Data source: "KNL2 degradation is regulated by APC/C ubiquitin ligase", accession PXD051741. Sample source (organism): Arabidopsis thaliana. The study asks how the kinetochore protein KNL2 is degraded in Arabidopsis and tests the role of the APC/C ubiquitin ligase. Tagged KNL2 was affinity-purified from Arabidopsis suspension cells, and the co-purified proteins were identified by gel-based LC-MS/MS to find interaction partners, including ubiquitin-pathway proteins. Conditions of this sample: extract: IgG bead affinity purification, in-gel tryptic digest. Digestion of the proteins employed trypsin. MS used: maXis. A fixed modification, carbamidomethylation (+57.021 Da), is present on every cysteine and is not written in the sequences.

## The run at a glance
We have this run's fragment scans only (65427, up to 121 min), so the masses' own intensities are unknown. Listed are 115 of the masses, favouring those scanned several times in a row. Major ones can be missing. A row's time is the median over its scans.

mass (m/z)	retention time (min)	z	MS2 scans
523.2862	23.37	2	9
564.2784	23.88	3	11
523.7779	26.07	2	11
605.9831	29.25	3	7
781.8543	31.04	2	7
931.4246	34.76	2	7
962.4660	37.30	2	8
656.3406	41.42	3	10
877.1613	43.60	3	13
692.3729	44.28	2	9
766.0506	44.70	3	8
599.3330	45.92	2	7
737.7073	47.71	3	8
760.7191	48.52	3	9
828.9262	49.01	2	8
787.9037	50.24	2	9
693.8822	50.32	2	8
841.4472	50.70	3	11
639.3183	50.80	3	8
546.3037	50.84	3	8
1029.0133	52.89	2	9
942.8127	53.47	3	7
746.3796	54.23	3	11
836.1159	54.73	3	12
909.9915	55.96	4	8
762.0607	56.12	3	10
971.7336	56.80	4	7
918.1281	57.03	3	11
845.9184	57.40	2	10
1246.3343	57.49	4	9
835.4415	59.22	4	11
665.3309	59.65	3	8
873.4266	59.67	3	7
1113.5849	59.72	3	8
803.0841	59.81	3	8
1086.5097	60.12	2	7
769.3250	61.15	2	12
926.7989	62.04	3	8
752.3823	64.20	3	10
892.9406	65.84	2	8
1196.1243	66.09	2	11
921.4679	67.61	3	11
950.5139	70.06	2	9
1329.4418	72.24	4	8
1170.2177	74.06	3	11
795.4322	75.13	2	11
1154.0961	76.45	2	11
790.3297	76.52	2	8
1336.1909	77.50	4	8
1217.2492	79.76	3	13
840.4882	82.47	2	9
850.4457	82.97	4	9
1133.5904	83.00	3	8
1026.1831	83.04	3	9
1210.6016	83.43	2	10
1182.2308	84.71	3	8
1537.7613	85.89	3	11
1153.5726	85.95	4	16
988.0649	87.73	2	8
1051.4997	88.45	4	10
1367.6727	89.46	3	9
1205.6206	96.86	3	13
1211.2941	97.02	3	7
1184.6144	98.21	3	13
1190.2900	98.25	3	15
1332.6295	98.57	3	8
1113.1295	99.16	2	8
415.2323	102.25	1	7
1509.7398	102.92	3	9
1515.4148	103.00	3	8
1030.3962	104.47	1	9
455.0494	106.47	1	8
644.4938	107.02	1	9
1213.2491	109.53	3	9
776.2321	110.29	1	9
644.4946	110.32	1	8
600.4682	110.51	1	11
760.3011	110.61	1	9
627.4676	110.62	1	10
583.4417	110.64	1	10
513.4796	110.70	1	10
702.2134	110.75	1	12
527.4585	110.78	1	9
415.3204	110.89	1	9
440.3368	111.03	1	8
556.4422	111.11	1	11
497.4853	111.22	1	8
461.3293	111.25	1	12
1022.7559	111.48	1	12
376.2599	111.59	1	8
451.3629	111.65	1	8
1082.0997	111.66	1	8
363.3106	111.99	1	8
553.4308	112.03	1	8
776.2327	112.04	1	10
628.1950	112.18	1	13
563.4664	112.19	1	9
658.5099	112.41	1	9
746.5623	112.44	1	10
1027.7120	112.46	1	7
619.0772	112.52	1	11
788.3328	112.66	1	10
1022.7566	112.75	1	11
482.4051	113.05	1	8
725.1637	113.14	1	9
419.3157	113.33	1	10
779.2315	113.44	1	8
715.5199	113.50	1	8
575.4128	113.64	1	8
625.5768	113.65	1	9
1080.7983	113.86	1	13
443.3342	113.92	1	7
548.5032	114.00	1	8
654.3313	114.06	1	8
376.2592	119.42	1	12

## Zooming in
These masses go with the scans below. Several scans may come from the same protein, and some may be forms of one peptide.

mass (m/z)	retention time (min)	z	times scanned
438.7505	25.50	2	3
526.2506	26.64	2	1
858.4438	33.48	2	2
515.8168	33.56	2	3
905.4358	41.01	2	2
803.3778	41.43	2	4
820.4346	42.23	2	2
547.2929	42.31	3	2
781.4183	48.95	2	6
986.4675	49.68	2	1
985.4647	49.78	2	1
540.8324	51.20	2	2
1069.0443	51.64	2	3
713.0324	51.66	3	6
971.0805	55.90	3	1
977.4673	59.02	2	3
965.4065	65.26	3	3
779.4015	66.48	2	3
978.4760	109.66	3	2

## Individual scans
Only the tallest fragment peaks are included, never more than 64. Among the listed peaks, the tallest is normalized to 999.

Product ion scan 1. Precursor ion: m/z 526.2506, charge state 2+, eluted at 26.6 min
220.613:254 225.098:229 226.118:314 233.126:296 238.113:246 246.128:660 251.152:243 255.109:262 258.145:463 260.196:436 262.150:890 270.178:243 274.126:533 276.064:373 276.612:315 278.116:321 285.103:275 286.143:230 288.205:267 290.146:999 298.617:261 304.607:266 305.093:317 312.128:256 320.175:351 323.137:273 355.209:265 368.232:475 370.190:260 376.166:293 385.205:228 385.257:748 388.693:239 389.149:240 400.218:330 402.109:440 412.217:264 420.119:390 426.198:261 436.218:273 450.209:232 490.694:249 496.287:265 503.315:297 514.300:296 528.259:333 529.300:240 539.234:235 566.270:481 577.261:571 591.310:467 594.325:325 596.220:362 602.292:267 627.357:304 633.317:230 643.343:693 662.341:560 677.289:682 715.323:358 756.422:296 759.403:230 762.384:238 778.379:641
What it could be: {"CLDCGSVIK": "about even"}
Protein: DNA replication licensing factor MCM6 (MCM6, F4KAB8), if the peptide is right
Peaks accounted for: a2+ 246.128; y2+ 260.196; b2+ 274.126; b3+ 389.149; y5+ 503.315; y7+ 778.379

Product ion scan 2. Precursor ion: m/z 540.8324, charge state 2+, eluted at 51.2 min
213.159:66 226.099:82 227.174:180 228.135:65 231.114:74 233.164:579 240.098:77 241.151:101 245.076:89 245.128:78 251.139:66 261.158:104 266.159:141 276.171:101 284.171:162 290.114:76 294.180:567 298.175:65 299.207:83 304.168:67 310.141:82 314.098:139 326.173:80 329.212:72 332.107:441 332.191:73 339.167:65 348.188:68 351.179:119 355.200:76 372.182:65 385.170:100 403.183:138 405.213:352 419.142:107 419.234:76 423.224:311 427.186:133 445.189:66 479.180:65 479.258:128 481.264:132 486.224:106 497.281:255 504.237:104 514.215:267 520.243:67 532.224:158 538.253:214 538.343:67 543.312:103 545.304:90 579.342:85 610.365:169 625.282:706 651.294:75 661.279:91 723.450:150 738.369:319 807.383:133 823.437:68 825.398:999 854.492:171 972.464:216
What it could be: {"LLMLLGGVHK": "highly likely"}
Protein: DNA replication licensing factor MCM6 (MCM6, F4KAB8)
Peaks accounted for: b2+ 227.174; y2-H2O+ 266.159; y2+ 284.171; y8-NH3++ 419.234; y5+ 497.281; y6+ 610.365; y7+ 723.450; y8+ 854.492

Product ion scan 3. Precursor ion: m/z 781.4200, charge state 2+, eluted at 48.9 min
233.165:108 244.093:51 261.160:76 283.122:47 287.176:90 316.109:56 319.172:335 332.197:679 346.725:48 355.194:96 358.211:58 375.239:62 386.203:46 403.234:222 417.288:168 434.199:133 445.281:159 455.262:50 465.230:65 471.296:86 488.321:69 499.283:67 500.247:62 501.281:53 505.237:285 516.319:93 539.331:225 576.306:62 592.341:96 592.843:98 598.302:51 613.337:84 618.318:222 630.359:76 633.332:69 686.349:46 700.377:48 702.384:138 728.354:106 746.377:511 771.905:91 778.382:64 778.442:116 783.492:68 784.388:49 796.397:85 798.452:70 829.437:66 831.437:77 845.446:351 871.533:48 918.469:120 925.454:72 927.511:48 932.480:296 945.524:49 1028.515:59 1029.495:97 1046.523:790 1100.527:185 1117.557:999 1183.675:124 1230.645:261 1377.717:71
What it could be: {"LAFIANSVQIADGSR": "almost certain"}
Protein: DNA replication licensing factor MCM6 (MCM6, F4KAB8)
Peaks accounted for: int. FI-CO 233.165; int. ADG 244.093; int. FI 261.160; y3+ 319.172; b3+ 332.197; int. IANS 386.203; int. AFIA 403.234; a4+ 417.288; y4+ 434.199; b4+ 445.281; a5+ 488.321; y5+ 505.237; b5+ 516.319; b6-NH3+ 613.337; y6+ 618.318; b6+ 630.359; y7+ 746.377; b8-H2O+ 798.452; y8+ 845.446; y9+ 932.480; y10-H2O+ 1028.515; y10-NH3+ 1029.495; y10+ 1046.523; y11-NH3+ 1100.527; y11+ 1117.557; y12+ 1230.645; y13+ 1377.717

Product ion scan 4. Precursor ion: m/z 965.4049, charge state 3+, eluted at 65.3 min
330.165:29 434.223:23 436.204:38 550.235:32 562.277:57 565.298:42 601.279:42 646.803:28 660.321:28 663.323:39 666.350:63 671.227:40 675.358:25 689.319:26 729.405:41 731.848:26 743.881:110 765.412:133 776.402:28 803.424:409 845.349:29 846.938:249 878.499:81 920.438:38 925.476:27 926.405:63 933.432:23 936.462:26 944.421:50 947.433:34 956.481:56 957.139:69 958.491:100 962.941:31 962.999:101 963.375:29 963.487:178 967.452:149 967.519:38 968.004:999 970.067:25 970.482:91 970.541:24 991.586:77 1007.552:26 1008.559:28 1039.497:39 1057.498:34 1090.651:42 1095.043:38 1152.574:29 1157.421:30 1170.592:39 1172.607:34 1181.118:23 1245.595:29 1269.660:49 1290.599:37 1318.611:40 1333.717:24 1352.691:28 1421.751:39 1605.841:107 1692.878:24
What it could be: {"[-17.0265]-QNDSNEDDQQQFTAEELDEIQQMR": "highly likely"}
Protein: DNA replication licensing factor MCM6 (MCM6, F4KAB8)
Peaks accounted for: y3+ 434.223; y4+ 562.277; b6+ 671.227; y5+ 675.358; y12++ 731.848; y15++ 933.432; b10+ 1157.421; y10+ 1290.599

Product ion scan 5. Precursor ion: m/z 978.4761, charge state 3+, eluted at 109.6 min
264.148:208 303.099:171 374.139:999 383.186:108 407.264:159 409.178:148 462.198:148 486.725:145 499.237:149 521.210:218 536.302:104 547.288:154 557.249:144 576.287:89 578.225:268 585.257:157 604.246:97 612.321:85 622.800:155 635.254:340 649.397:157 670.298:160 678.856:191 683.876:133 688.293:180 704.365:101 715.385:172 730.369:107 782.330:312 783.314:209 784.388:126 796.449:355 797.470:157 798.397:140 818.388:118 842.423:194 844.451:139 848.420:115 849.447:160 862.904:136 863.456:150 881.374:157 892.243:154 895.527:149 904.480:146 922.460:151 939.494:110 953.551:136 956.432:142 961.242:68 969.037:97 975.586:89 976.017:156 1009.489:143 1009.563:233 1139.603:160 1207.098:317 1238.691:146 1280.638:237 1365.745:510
What it could be: {"[+42.0106]-MEAFGGFVMDEQAIQVENVFLEFLK": "almost certain"}
Protein: DNA replication licensing factor MCM6 (MCM6, F4KAB8)
Peaks accounted for: b2+ 303.099; b3+ 374.139; y3+ 407.264; b4+ 521.210; y4+ 536.302; b5+ 578.225; b6+ 635.254; y5+ 649.397; b7+ 782.330; y6+ 796.449; b8+ 881.374; y7+ 895.527; y8+ 1009.563; y21++ 1207.098; y22++ 1280.638; y11+ 1365.745

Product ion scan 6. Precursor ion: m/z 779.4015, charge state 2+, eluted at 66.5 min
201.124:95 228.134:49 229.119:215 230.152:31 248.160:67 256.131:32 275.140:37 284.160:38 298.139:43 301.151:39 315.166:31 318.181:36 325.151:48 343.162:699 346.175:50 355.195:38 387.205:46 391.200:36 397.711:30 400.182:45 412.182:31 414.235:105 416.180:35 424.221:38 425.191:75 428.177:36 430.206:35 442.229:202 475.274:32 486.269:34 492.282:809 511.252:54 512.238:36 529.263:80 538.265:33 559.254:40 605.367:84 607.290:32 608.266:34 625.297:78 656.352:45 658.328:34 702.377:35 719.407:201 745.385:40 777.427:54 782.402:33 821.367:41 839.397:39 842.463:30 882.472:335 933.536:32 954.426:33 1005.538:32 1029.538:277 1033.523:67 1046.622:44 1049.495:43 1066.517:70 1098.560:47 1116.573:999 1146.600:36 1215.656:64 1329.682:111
What it could be: {"DINVSFYNLPFTK": "almost certain"}
Protein: DNA replication licensing factor MCM6 (MCM6, F4KAB8)
Peaks accounted for: a2+ 201.124; int. IN 228.134; b2+ 229.119; y2-H2O+ 230.152; y2+ 248.160; int. NVS 301.151; a3+ 315.166; b3-H2O+ 325.151; b3+ 343.162; int. PFT 346.175; int. YNL 391.200; a4+ 414.235; b4-H2O+ 424.221; b4+ 442.229; y4+ 492.282; b5-H2O+ 511.252; b5-NH3+ 512.238; b5+ 529.263; int. FYNL 538.265; y5+ 605.367; b6-H2O+ 658.328; y6-NH3+ 702.377; y6+ 719.407; b7+ 839.397; y7+ 882.472; y8+ 1029.538; b9-NH3+ 1049.495; b9+ 1066.517; y9-H2O+ 1098.560; y9+ 1116.573; y10+ 1215.656; y11+ 1329.682

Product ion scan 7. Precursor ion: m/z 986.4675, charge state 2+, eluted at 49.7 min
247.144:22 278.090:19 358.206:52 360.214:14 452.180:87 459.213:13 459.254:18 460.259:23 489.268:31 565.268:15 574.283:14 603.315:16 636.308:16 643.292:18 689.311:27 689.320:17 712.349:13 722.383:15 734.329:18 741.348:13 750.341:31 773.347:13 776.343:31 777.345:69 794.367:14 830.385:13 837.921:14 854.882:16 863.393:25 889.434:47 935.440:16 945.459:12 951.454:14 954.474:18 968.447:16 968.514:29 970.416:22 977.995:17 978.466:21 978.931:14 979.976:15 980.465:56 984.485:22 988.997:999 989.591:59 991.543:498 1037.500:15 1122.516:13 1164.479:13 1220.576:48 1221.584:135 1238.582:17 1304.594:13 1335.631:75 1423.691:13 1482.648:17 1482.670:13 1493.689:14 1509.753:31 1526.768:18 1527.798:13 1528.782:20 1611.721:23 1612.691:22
What it could be: {"FVIEM[+15.9949]NPSFISDDTPNK at M+2": "highly likely"}
Protein: DNA replication licensing factor MCM6 (MCM6, F4KAB8)
Peaks accounted for: b2+ 247.144; y3+ 358.206; y4+ 459.254; b4+ 489.268; y5+ 574.283; b5+ 636.308; y6+ 689.311; b6+ 750.341; y7+ 776.343; y7+ iso1 777.345; b7-NH3+ 830.385; y8+ 889.434; y11+ 1220.576; y11+ iso1 1221.584; b13-H2O+ 1493.689; b14+ 1612.691

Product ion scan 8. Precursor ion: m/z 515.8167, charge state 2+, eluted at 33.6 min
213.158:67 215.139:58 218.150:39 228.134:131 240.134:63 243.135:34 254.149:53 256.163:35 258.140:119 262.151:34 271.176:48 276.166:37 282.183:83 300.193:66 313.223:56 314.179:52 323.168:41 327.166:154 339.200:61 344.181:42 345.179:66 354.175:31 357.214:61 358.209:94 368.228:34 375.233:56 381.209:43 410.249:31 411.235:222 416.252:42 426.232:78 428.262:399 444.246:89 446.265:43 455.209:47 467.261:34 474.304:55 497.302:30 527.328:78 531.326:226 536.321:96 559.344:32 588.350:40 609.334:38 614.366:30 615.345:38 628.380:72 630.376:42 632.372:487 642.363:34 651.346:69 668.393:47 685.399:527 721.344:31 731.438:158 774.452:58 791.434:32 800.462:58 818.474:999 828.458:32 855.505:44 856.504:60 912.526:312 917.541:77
What it could be: {"LVSVTGVVTR": "almost certain"}
Protein: DNA replication licensing factor MCM6 (MCM6, F4KAB8)
Peaks accounted for: b2+ 213.158; int. GVV 256.163; y2+ 276.166; b3-H2O+ 282.183; b3+ 300.193; int. SVTG 345.179; y7-H2O++ 357.214; y3-NH3+ 358.209; y3+ 375.233; y4+ 474.304; y5+ 531.326; y6-H2O+ 614.366; y6-NH3+ 615.345; y6+ 632.372; y7+ 731.438; y8-H2O+ 800.462; y8+ 818.474; b9+ 856.504; y9+ 917.541

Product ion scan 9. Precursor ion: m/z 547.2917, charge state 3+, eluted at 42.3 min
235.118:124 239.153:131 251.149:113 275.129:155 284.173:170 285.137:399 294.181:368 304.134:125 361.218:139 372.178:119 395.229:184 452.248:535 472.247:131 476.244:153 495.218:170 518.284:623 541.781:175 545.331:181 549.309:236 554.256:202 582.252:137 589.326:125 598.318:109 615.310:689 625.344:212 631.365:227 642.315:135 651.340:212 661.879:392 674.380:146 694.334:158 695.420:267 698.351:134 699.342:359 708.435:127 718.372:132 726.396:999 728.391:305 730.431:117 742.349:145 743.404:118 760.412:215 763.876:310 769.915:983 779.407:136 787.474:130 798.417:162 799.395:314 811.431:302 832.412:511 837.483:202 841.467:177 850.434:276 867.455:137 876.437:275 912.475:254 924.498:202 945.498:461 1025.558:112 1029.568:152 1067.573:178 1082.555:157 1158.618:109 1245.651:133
What it could be: {"TSEVRPELLYGTFK": "highly likely"}
Protein: DNA replication licensing factor MCM6 (MCM6, F4KAB8)
Peaks accounted for: y2+ 294.181; y3+ 395.229; y4+ 452.248; int. SEVR 472.247; y5+ 615.310; y11++ 661.879; y12++ 726.396; y6+ 728.391; y13++ 769.915; b7+ 799.395; y7+ 841.467; b8+ 912.475; b9+ 1025.558; y9+ 1067.573; b11+ 1245.651
Probably co-isolated: LSDELHLNEIDSVR (3+, m/z 547.28): y3+ 361.218; y4+ 476.244; y5+ 589.326; y6+ 718.372; y7+ 832.412; y8+ 945.498; y9+ 1082.555

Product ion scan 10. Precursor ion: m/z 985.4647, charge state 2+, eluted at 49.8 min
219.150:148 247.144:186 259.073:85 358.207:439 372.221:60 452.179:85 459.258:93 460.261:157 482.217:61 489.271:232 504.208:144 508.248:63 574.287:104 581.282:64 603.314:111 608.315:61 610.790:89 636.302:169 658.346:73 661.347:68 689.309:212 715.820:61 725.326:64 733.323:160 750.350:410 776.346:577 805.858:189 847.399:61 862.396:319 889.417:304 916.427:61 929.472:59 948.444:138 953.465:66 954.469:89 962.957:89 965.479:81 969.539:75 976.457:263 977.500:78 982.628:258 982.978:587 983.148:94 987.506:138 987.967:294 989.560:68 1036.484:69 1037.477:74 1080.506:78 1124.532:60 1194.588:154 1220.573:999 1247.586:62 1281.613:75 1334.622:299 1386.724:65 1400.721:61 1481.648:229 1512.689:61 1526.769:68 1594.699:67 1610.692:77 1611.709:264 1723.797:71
What it could be: {"FVIEM[+15.9949]NPSFISDDTPNK": "almost certain"}
Protein: DNA replication licensing factor MCM6 (MCM6, F4KAB8)
Peaks accounted for: a2+ 219.150; b2+ 247.144; y3+ 358.207; y4+ 459.258; b4+ 489.271; int. IEM[+15.9949]N 504.208; y5+ 574.287; y11++ 610.790; b5+ 636.302; y6+ 689.309; b6-NH3+ 733.323; b6+ 750.350; y7+ 776.346; y14++ 805.858; b7+ 847.399; y15++ 862.396; y8+ 889.417; b8-H2O+ 916.427; prec-CH4SO++ 953.465; prec-H2O++ 976.457; y9+ 1036.484; b10+ 1194.588; y11+ 1220.573; b11+ 1281.613; y12+ 1334.622; y13+ 1481.648; b14-H2O+ 1594.699; y14+ 1610.692; y15+ 1723.797

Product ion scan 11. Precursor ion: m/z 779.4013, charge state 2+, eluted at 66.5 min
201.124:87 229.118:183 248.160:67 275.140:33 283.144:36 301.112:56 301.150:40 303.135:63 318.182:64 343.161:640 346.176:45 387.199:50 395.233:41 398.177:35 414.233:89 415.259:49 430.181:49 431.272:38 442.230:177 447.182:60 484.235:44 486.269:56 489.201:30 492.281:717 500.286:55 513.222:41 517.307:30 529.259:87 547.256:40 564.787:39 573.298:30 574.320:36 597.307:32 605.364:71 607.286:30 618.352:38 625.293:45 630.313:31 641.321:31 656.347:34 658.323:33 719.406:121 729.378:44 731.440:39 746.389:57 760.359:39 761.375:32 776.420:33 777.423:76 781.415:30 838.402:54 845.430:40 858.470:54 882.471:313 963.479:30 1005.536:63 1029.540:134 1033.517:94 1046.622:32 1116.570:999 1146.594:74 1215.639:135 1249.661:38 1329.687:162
The same precursor as scan 6 and at about the same time. Recurring here: scan 6's y4+, y5+, y6+, y7+, y8+, y9+, y10+ and y11+.
What it could be: {"DINVSFYNLPFTK": "almost certain"}
Protein: DNA replication licensing factor MCM6 (MCM6, F4KAB8)
Peaks accounted for: a2+ 201.124; b2+ 229.118; y2+ 248.160; int. NVS 301.150; b3+ 343.161; int. PFT 346.176; y3+ 395.233; a4+ 414.233; b4+ 442.230; y4+ 492.281; b5+ 529.259; y5+ 605.364; b6-H2O+ 658.323; y6+ 719.406; y7+ 882.471; y8+ 1029.540; y9+ 1116.570; y10+ 1215.639; y11+ 1329.687

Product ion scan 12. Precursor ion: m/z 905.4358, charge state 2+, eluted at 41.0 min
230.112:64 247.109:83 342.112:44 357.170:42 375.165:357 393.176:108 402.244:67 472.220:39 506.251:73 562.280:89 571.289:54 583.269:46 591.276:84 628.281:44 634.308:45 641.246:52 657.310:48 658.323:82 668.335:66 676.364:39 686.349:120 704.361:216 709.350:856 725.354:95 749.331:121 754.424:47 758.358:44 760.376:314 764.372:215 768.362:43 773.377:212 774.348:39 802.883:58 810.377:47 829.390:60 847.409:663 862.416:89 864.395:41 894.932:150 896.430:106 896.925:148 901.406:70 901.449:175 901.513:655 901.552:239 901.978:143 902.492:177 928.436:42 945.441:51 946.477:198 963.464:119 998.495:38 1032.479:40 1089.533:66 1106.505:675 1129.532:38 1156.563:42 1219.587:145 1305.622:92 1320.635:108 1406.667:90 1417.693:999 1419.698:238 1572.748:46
What it could be: {"YTQPTICVSPTCLNR": "almost certain"}
Protein: DNA replication licensing factor MCM6 (MCM6, F4KAB8)
Peaks accounted for: int. TQ 230.112; b2-H2O+ 247.109; b3-H2O+ 375.165; b3+ 393.176; y3+ 402.244; b4-H2O+ 472.220; y4+ 562.280; int. PTICV 571.289; b5+ 591.276; int. PTICVS 658.323; a6+ 676.364; b6-H2O+ 686.349; b6+ 704.361; y12++ 709.350; y6+ 760.376; y13-H2O++ 764.372; y13++ 773.377; y7-H2O+ 829.390; y7+ 847.409; b7+ 864.395; prec-H2O++ 896.430; prec-NH3++ 896.925; b8-H2O+ 945.441; y8+ 946.477; b8+ 963.464; b9-H2O+ 1032.479; y9+ 1106.505; b10-H2O+ 1129.532; y10+ 1219.587; y11+ 1320.635; y12+ 1417.693
Probably co-isolated: IGTETTDNLLDQTEEK (2+, m/z 903.93): y5+ 634.308; y6+ 749.331; y7+ 862.416; y11+ 1305.622; y12+ 1406.667

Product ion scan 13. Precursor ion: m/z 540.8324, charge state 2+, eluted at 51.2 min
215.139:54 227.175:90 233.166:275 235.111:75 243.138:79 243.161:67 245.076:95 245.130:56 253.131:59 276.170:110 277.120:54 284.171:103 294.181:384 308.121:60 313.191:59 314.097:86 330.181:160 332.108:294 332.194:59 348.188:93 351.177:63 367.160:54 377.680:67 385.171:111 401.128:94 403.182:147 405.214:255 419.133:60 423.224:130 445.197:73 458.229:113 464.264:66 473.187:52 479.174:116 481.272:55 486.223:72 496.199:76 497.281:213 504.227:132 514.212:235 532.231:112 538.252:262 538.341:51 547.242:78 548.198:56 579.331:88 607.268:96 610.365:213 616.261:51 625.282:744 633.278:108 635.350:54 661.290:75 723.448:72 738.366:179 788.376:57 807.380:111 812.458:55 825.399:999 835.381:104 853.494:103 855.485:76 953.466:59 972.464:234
The same precursor as scan 2 and at about the same time. Shared peaks include scan 2's b2+, y2+, y5+, y6+ and y7+.
What it could be: {"LLMLLGGVHK": "highly likely"}
Protein: DNA replication licensing factor MCM6 (MCM6, F4KAB8)
Peaks accounted for: b2+ 227.175; y2+ 284.171; y5+ 497.281; y6+ 610.365; y7+ 723.448

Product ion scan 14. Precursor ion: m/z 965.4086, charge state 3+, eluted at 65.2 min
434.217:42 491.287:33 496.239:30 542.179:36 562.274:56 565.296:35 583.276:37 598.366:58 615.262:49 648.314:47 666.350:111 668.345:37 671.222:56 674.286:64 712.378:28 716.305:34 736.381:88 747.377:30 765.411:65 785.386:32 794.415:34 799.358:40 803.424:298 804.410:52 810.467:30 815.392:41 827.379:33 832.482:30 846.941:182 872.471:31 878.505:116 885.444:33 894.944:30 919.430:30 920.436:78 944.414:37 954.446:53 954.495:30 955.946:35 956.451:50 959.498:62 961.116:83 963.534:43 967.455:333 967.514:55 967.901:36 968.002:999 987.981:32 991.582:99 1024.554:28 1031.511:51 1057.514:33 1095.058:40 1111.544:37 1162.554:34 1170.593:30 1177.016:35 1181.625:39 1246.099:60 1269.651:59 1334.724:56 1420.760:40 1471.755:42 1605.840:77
Same precursor as scan 4 and at about the same time. Shared peaks include that scan's b6+, y3+ and y4+.
What it could be: {"[-17.0265]-QNDSNEDDQQQFTAEELDEIQQMR": "highly likely"}
Protein: DNA replication licensing factor MCM6 (MCM6, F4KAB8)
Peaks accounted for: y3+ 434.217; b5+ 542.179; y4+ 562.274; b6+ 671.222; y6+ 804.410; y7+ 919.430; y19++ 1177.016

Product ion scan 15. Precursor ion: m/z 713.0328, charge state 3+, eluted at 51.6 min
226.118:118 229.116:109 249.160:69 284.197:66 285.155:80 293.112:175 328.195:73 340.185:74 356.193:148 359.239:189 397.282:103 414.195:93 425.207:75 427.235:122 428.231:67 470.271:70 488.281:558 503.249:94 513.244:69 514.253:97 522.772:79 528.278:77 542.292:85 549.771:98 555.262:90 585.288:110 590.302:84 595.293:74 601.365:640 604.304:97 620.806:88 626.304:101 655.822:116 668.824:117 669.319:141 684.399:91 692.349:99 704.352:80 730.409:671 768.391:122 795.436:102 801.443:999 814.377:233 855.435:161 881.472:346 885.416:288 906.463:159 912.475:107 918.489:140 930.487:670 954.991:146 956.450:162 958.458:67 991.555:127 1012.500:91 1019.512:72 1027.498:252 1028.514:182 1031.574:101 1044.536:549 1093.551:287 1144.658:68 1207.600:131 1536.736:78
What it could be: {"LDANKPELYYEAEIEAIR": "almost certain"}
Protein: DNA replication licensing factor MCM6 (MCM6, F4KAB8)
Peaks accounted for: b2+ 229.116; int. YE 293.112; int. PEL 340.185; y3+ 359.239; b4+ 414.195; y4-H2O+ 470.271; y4+ 488.281; int. PELY 503.249; b9-NH3++ 514.253; b9++ 522.772; b5+ 542.292; b10-H2O++ 595.293; y5+ 601.365; b10++ 604.304; b11++ 668.824; b11++ iso1 669.319; y6+ 730.409; b7+ 768.391; y7+ 801.443; b8+ 881.472; y8-H2O+ 912.475; y8+ 930.487; y16++ 954.991; y17++ 1012.500; b9-NH3+ 1027.498; b9+ 1044.536; y9+ 1093.551; b10+ 1207.600; b13+ 1536.736

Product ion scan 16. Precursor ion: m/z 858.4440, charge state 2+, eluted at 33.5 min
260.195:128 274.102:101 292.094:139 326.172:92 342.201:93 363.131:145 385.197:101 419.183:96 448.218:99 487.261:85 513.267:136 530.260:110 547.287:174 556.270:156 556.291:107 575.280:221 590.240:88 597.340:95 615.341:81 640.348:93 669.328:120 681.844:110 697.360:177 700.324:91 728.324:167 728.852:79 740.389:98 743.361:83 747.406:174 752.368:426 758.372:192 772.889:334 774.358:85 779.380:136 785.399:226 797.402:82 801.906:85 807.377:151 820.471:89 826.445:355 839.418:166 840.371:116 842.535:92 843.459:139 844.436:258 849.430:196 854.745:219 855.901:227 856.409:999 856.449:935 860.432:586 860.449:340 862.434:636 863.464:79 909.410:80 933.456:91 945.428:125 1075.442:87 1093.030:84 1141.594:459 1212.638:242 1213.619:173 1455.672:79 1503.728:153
What it could be: {"LVGSM[+15.9949]APTVFGHQDIK": "almost certain"}
Protein: DNA replication licensing factor MCM6 (MCM6, F4KAB8)
Peaks accounted for: y2+ 260.195; int. GSM[+15.9949]A 363.131; a6+ 547.287; b6+ 575.280; y5+ 640.348; y6+ 697.360; b14++ 728.852; y14-H2O++ 743.361; y14++ 752.368; b15++ 785.399; y15++ 801.906; prec-CH4SO++ 826.445; y7+ 844.436; prec-H2O++ 849.430; y10+ 1141.594; y11+ 1212.638; b12+ 1213.619; y14+ 1503.728

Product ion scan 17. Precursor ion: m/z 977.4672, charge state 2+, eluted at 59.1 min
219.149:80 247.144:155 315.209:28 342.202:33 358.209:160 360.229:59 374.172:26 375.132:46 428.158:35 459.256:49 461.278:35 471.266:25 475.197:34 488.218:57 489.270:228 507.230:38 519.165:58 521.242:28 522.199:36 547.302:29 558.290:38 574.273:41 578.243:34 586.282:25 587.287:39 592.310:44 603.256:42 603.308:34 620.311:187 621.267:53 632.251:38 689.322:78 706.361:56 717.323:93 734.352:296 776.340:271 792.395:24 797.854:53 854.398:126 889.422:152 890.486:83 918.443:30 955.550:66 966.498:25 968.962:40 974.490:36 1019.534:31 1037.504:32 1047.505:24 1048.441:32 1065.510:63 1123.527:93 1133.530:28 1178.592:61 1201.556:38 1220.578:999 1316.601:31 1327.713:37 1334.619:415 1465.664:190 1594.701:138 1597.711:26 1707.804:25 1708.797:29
Compared with scan 10, the neutral mass is about 15.99 Da lighter. Shared peaks include scan 10's b2+, b4+, y3+, y4+, y7+, y8+, y11+ and y12+. Moved by the same mass: that scan's b5+ to 620.311, b6+ to 734.352, b10+ to 1178.592, y13+ to 1465.664, y14+ to 1594.701.
What it could be: {"FVIEMNPSFISDDTPNK": "almost certain"}
Protein: DNA replication licensing factor MCM6 (MCM6, F4KAB8)
Peaks accounted for: a2+ 219.149; b2+ 247.144; int. VIE 342.202; y3+ 358.209; b3+ 360.229; int. IEM 374.172; int. EMN 375.132; y4+ 459.256; a4+ 461.278; b4-H2O+ 471.266; int. IEMN 488.218; b4+ 489.270; b5+ 620.311; a6+ 706.361; b6-NH3+ 717.323; b6+ 734.352; y7+ 776.340; y14++ 797.854; y15++ 854.398; y8+ 889.422; b8+ 918.443; prec-NH3++ 968.962; b9-H2O+ 1047.505; b9+ 1065.510; y10+ 1123.527; b10+ 1178.592; y11+ 1220.578; y12-H2O+ 1316.601; y12+ 1334.619; y13+ 1465.664; y14+ 1594.701; y15+ 1707.804; y15+ iso1 1708.797

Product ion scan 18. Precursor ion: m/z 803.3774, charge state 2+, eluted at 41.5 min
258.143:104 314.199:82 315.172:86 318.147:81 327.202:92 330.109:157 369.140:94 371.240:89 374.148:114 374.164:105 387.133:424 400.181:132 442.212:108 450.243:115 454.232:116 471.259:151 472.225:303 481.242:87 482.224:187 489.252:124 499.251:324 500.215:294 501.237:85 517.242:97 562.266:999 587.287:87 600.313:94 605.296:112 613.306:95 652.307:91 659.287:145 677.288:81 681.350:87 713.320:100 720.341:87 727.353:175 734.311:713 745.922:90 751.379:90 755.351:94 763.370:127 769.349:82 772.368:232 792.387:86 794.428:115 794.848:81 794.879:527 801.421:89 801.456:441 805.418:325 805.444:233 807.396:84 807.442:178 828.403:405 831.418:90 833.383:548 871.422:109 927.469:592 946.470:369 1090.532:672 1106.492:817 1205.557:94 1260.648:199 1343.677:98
What it could be: {"GDINVCIVGDPSCAK at M+1": "almost certain"}
Protein: DNA replication licensing factor MCM6 (MCM6, F4KAB8)
Peaks accounted for: a3+ 258.143; int. INV 327.202; int. NVC 374.148; b4+ 400.181; a5+ 471.259; b5-H2O+ 481.242; b5-NH3+ 482.224; b5+ 499.251; y5+ 562.266; b6+ 659.287; y6+ 677.288; y7+ 734.311; b7-NH3+ 755.351; b7+ 772.368; y8+ 833.383; b8+ 871.422; y9+ 946.470; y10+ 1106.492; y11+ 1205.557

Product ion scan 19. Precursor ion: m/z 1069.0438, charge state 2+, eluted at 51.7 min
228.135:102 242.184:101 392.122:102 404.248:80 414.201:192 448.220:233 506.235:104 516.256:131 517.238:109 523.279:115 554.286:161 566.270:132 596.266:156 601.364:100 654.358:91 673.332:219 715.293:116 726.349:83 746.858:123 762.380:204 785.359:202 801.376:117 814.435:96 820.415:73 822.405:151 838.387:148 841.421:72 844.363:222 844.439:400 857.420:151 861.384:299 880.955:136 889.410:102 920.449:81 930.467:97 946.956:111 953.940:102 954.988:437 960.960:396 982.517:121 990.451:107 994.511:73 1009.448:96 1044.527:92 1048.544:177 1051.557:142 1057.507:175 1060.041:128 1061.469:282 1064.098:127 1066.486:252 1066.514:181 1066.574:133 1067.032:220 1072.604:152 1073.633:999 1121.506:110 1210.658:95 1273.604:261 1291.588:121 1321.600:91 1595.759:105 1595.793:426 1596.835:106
Same neutral mass as scan 15, at another charge and at about the same time. The peaks in common include scan 15's b4+, b9+, y5+ and y16++.
What it could be: {"LDANKPELYYEAEIEAIR": "highly likely"}
Protein: DNA replication licensing factor MCM6 (MCM6, F4KAB8)
Peaks accounted for: b4+ 414.201; y5+ 601.364; y16++ 954.988; b9+ 1044.527; prec-H2O++ 1060.041; y13+ 1595.793

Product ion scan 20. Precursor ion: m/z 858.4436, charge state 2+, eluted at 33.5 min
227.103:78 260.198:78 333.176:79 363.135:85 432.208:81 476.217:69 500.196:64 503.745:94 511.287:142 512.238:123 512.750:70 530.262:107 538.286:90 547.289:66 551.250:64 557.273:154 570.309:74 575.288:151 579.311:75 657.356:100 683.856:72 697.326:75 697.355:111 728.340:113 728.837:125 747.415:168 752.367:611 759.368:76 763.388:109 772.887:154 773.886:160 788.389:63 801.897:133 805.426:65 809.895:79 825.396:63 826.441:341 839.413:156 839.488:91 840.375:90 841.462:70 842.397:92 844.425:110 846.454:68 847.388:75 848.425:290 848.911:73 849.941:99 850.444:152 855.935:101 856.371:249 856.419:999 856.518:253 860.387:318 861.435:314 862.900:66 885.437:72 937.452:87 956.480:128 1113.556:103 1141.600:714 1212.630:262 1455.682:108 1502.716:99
Same precursor as scan 16 and at about the same time. The peaks in common include scan 16's b14++, y2+, y6+, y7+, y10+, y11+, y14++ and y15++.
What it could be: {"LVGSM[+15.9949]APTVFGHQDIK": "highly likely"}
Protein: DNA replication licensing factor MCM6 (MCM6, F4KAB8)
Peaks accounted for: y2+ 260.198; b6-CH4SO+ 511.287; a6+ 547.289; b6-H2O+ 557.273; b6+ 575.288; y6+ 697.355; b14++ 728.837; y14++ 752.367; y15++ 801.897; prec-CH4SO++ 826.441; y7+ 844.425; prec-NH3++ 849.941; prec-NH3++ iso1 850.444; y10+ 1141.600; y11+ 1212.630

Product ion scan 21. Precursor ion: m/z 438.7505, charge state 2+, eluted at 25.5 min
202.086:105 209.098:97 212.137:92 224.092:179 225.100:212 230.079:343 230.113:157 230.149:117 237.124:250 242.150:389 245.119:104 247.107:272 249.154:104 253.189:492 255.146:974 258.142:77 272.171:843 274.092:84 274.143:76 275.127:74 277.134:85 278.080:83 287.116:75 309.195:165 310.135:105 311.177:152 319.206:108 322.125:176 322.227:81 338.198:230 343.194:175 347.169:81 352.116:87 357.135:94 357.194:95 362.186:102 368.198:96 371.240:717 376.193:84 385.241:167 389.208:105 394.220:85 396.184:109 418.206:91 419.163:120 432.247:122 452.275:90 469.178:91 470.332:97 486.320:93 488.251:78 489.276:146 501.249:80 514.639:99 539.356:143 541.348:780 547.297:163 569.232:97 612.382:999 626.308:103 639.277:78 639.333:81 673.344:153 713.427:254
What it could be: {"YTAGIVPR": "almost certain"}
Protein: DNA replication licensing factor MCM6 (MCM6, F4KAB8)
Peaks accounted for: int. TAG 230.113; a2+ 237.124; int. AGI 242.150; b2-H2O+ 247.107; y2-NH3+ 255.146; y2+ 272.171; y3+ 371.240; b5-H2O+ 488.251; y5+ 541.348; y6+ 612.382; y7+ 713.427

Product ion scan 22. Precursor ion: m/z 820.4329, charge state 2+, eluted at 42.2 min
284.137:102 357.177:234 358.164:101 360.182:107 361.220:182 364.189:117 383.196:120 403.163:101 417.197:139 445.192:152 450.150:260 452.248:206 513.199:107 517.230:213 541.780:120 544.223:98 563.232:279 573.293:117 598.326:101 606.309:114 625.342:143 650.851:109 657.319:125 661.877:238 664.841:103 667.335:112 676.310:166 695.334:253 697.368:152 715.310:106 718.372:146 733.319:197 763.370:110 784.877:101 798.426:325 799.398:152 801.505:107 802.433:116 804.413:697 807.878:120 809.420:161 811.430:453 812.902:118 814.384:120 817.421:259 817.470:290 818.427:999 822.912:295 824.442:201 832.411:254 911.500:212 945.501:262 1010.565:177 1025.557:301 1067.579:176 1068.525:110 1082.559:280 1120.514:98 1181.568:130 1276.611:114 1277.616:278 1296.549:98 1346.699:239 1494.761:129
The same neutral mass as scan 9, in a different charge state and at about the same time. Recurring here: that scan's b7+, b9+, y4+, y9+ and y11++.
What it could be: {"TSEVRPELLYGTFK": "highly likely"}
Protein: DNA replication licensing factor MCM6 (MCM6, F4KAB8)
Peaks accounted for: b4+ 417.197; y4+ 452.248; b5+ 573.293; y11++ 661.877; b12-H2O++ 664.841; b7+ 799.398; prec-H2O++ 811.430; y7-NH3+ 824.442; b9+ 1025.557; y9+ 1067.579; b12+ 1346.699

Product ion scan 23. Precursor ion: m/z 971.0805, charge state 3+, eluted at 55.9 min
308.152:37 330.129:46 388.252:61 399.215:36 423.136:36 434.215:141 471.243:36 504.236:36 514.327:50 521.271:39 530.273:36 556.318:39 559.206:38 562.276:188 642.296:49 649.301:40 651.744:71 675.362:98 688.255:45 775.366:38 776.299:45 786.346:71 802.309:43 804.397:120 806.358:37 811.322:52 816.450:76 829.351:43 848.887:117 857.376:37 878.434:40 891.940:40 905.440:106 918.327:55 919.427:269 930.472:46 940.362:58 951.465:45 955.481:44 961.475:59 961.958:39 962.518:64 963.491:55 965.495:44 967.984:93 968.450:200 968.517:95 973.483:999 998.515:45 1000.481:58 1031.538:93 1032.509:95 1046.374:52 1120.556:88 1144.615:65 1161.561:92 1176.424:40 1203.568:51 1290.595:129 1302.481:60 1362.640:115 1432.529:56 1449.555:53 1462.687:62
Compared with scan 14, the neutral mass is about 17.02 Da heavier. Shared peaks include that scan's y3+, y4+, y6+ and y7+. Shifted by that mass: that scan's b5+ to 559.206.
What it could be: {"QNDSNEDDQQQFTAEELDEIQQMR": "almost certain"}
Protein: DNA replication licensing factor MCM6 (MCM6, F4KAB8)
Peaks accounted for: int. AEE 330.129; y3+ 434.215; int. LDEI 471.243; b5+ 559.206; y4+ 562.276; y5+ 675.362; b6+ 688.255; y6+ 804.397; y7+ 919.427; y8+ 1032.509; b9+ 1046.374; y9+ 1161.561; y10+ 1290.595; b11+ 1302.481; b12-NH3+ 1432.529; b12+ 1449.555; y12+ 1462.687

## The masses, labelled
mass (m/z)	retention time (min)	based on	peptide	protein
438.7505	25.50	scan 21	YTAGIVPR	MCM6
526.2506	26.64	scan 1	CLDCGSVIK (only a guess)	MCM6, if the peptide is right
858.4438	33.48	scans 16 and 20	LVGSM[+15.9949]APTVFGHQDIK	MCM6
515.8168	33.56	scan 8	LVSVTGVVTR	MCM6
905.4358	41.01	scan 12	YTQPTICVSPTCLNR	MCM6
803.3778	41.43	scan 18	GDINVCIVGDPSCAK at M+1	MCM6
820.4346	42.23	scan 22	TSEVRPELLYGTFK	MCM6
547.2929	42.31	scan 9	TSEVRPELLYGTFK	MCM6
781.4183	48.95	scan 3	LAFIANSVQIADGSR	MCM6
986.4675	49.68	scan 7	FVIEM[+15.9949]NPSFISDDTPNK at M+2	MCM6
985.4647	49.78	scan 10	FVIEM[+15.9949]NPSFISDDTPNK	MCM6
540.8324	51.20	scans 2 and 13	LLMLLGGVHK	MCM6
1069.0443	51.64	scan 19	LDANKPELYYEAEIEAIR	MCM6
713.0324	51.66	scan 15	LDANKPELYYEAEIEAIR	MCM6
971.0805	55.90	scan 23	QNDSNEDDQQQFTAEELDEIQQMR	MCM6
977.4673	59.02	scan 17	FVIEMNPSFISDDTPNK	MCM6
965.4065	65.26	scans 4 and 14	[-17.0265]-QNDSNEDDQQQFTAEELDEIQQMR	MCM6
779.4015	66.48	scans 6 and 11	DINVSFYNLPFTK	MCM6
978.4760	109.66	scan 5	[+42.0106]-MEAFGGFVMDEQAIQVENVFLEFLK	MCM6

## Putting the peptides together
- Scans 2, 3, 4, 5, 6, 7, 8, 9, 10, 11, 12, 13, 14, 15, 16, 17, 18, 19, 20, 21, 22 and 23: 13 peptides of DNA replication licensing factor MCM6 (MCM6, F4KAB8). These scans cover residues 1-25, 29-46, 89-118, 131-154, 171-185, 295-309, 317-340, 349-364, 368-377, 387-401 and 407-414 of its 831 residues. Scan 1 may belong here too.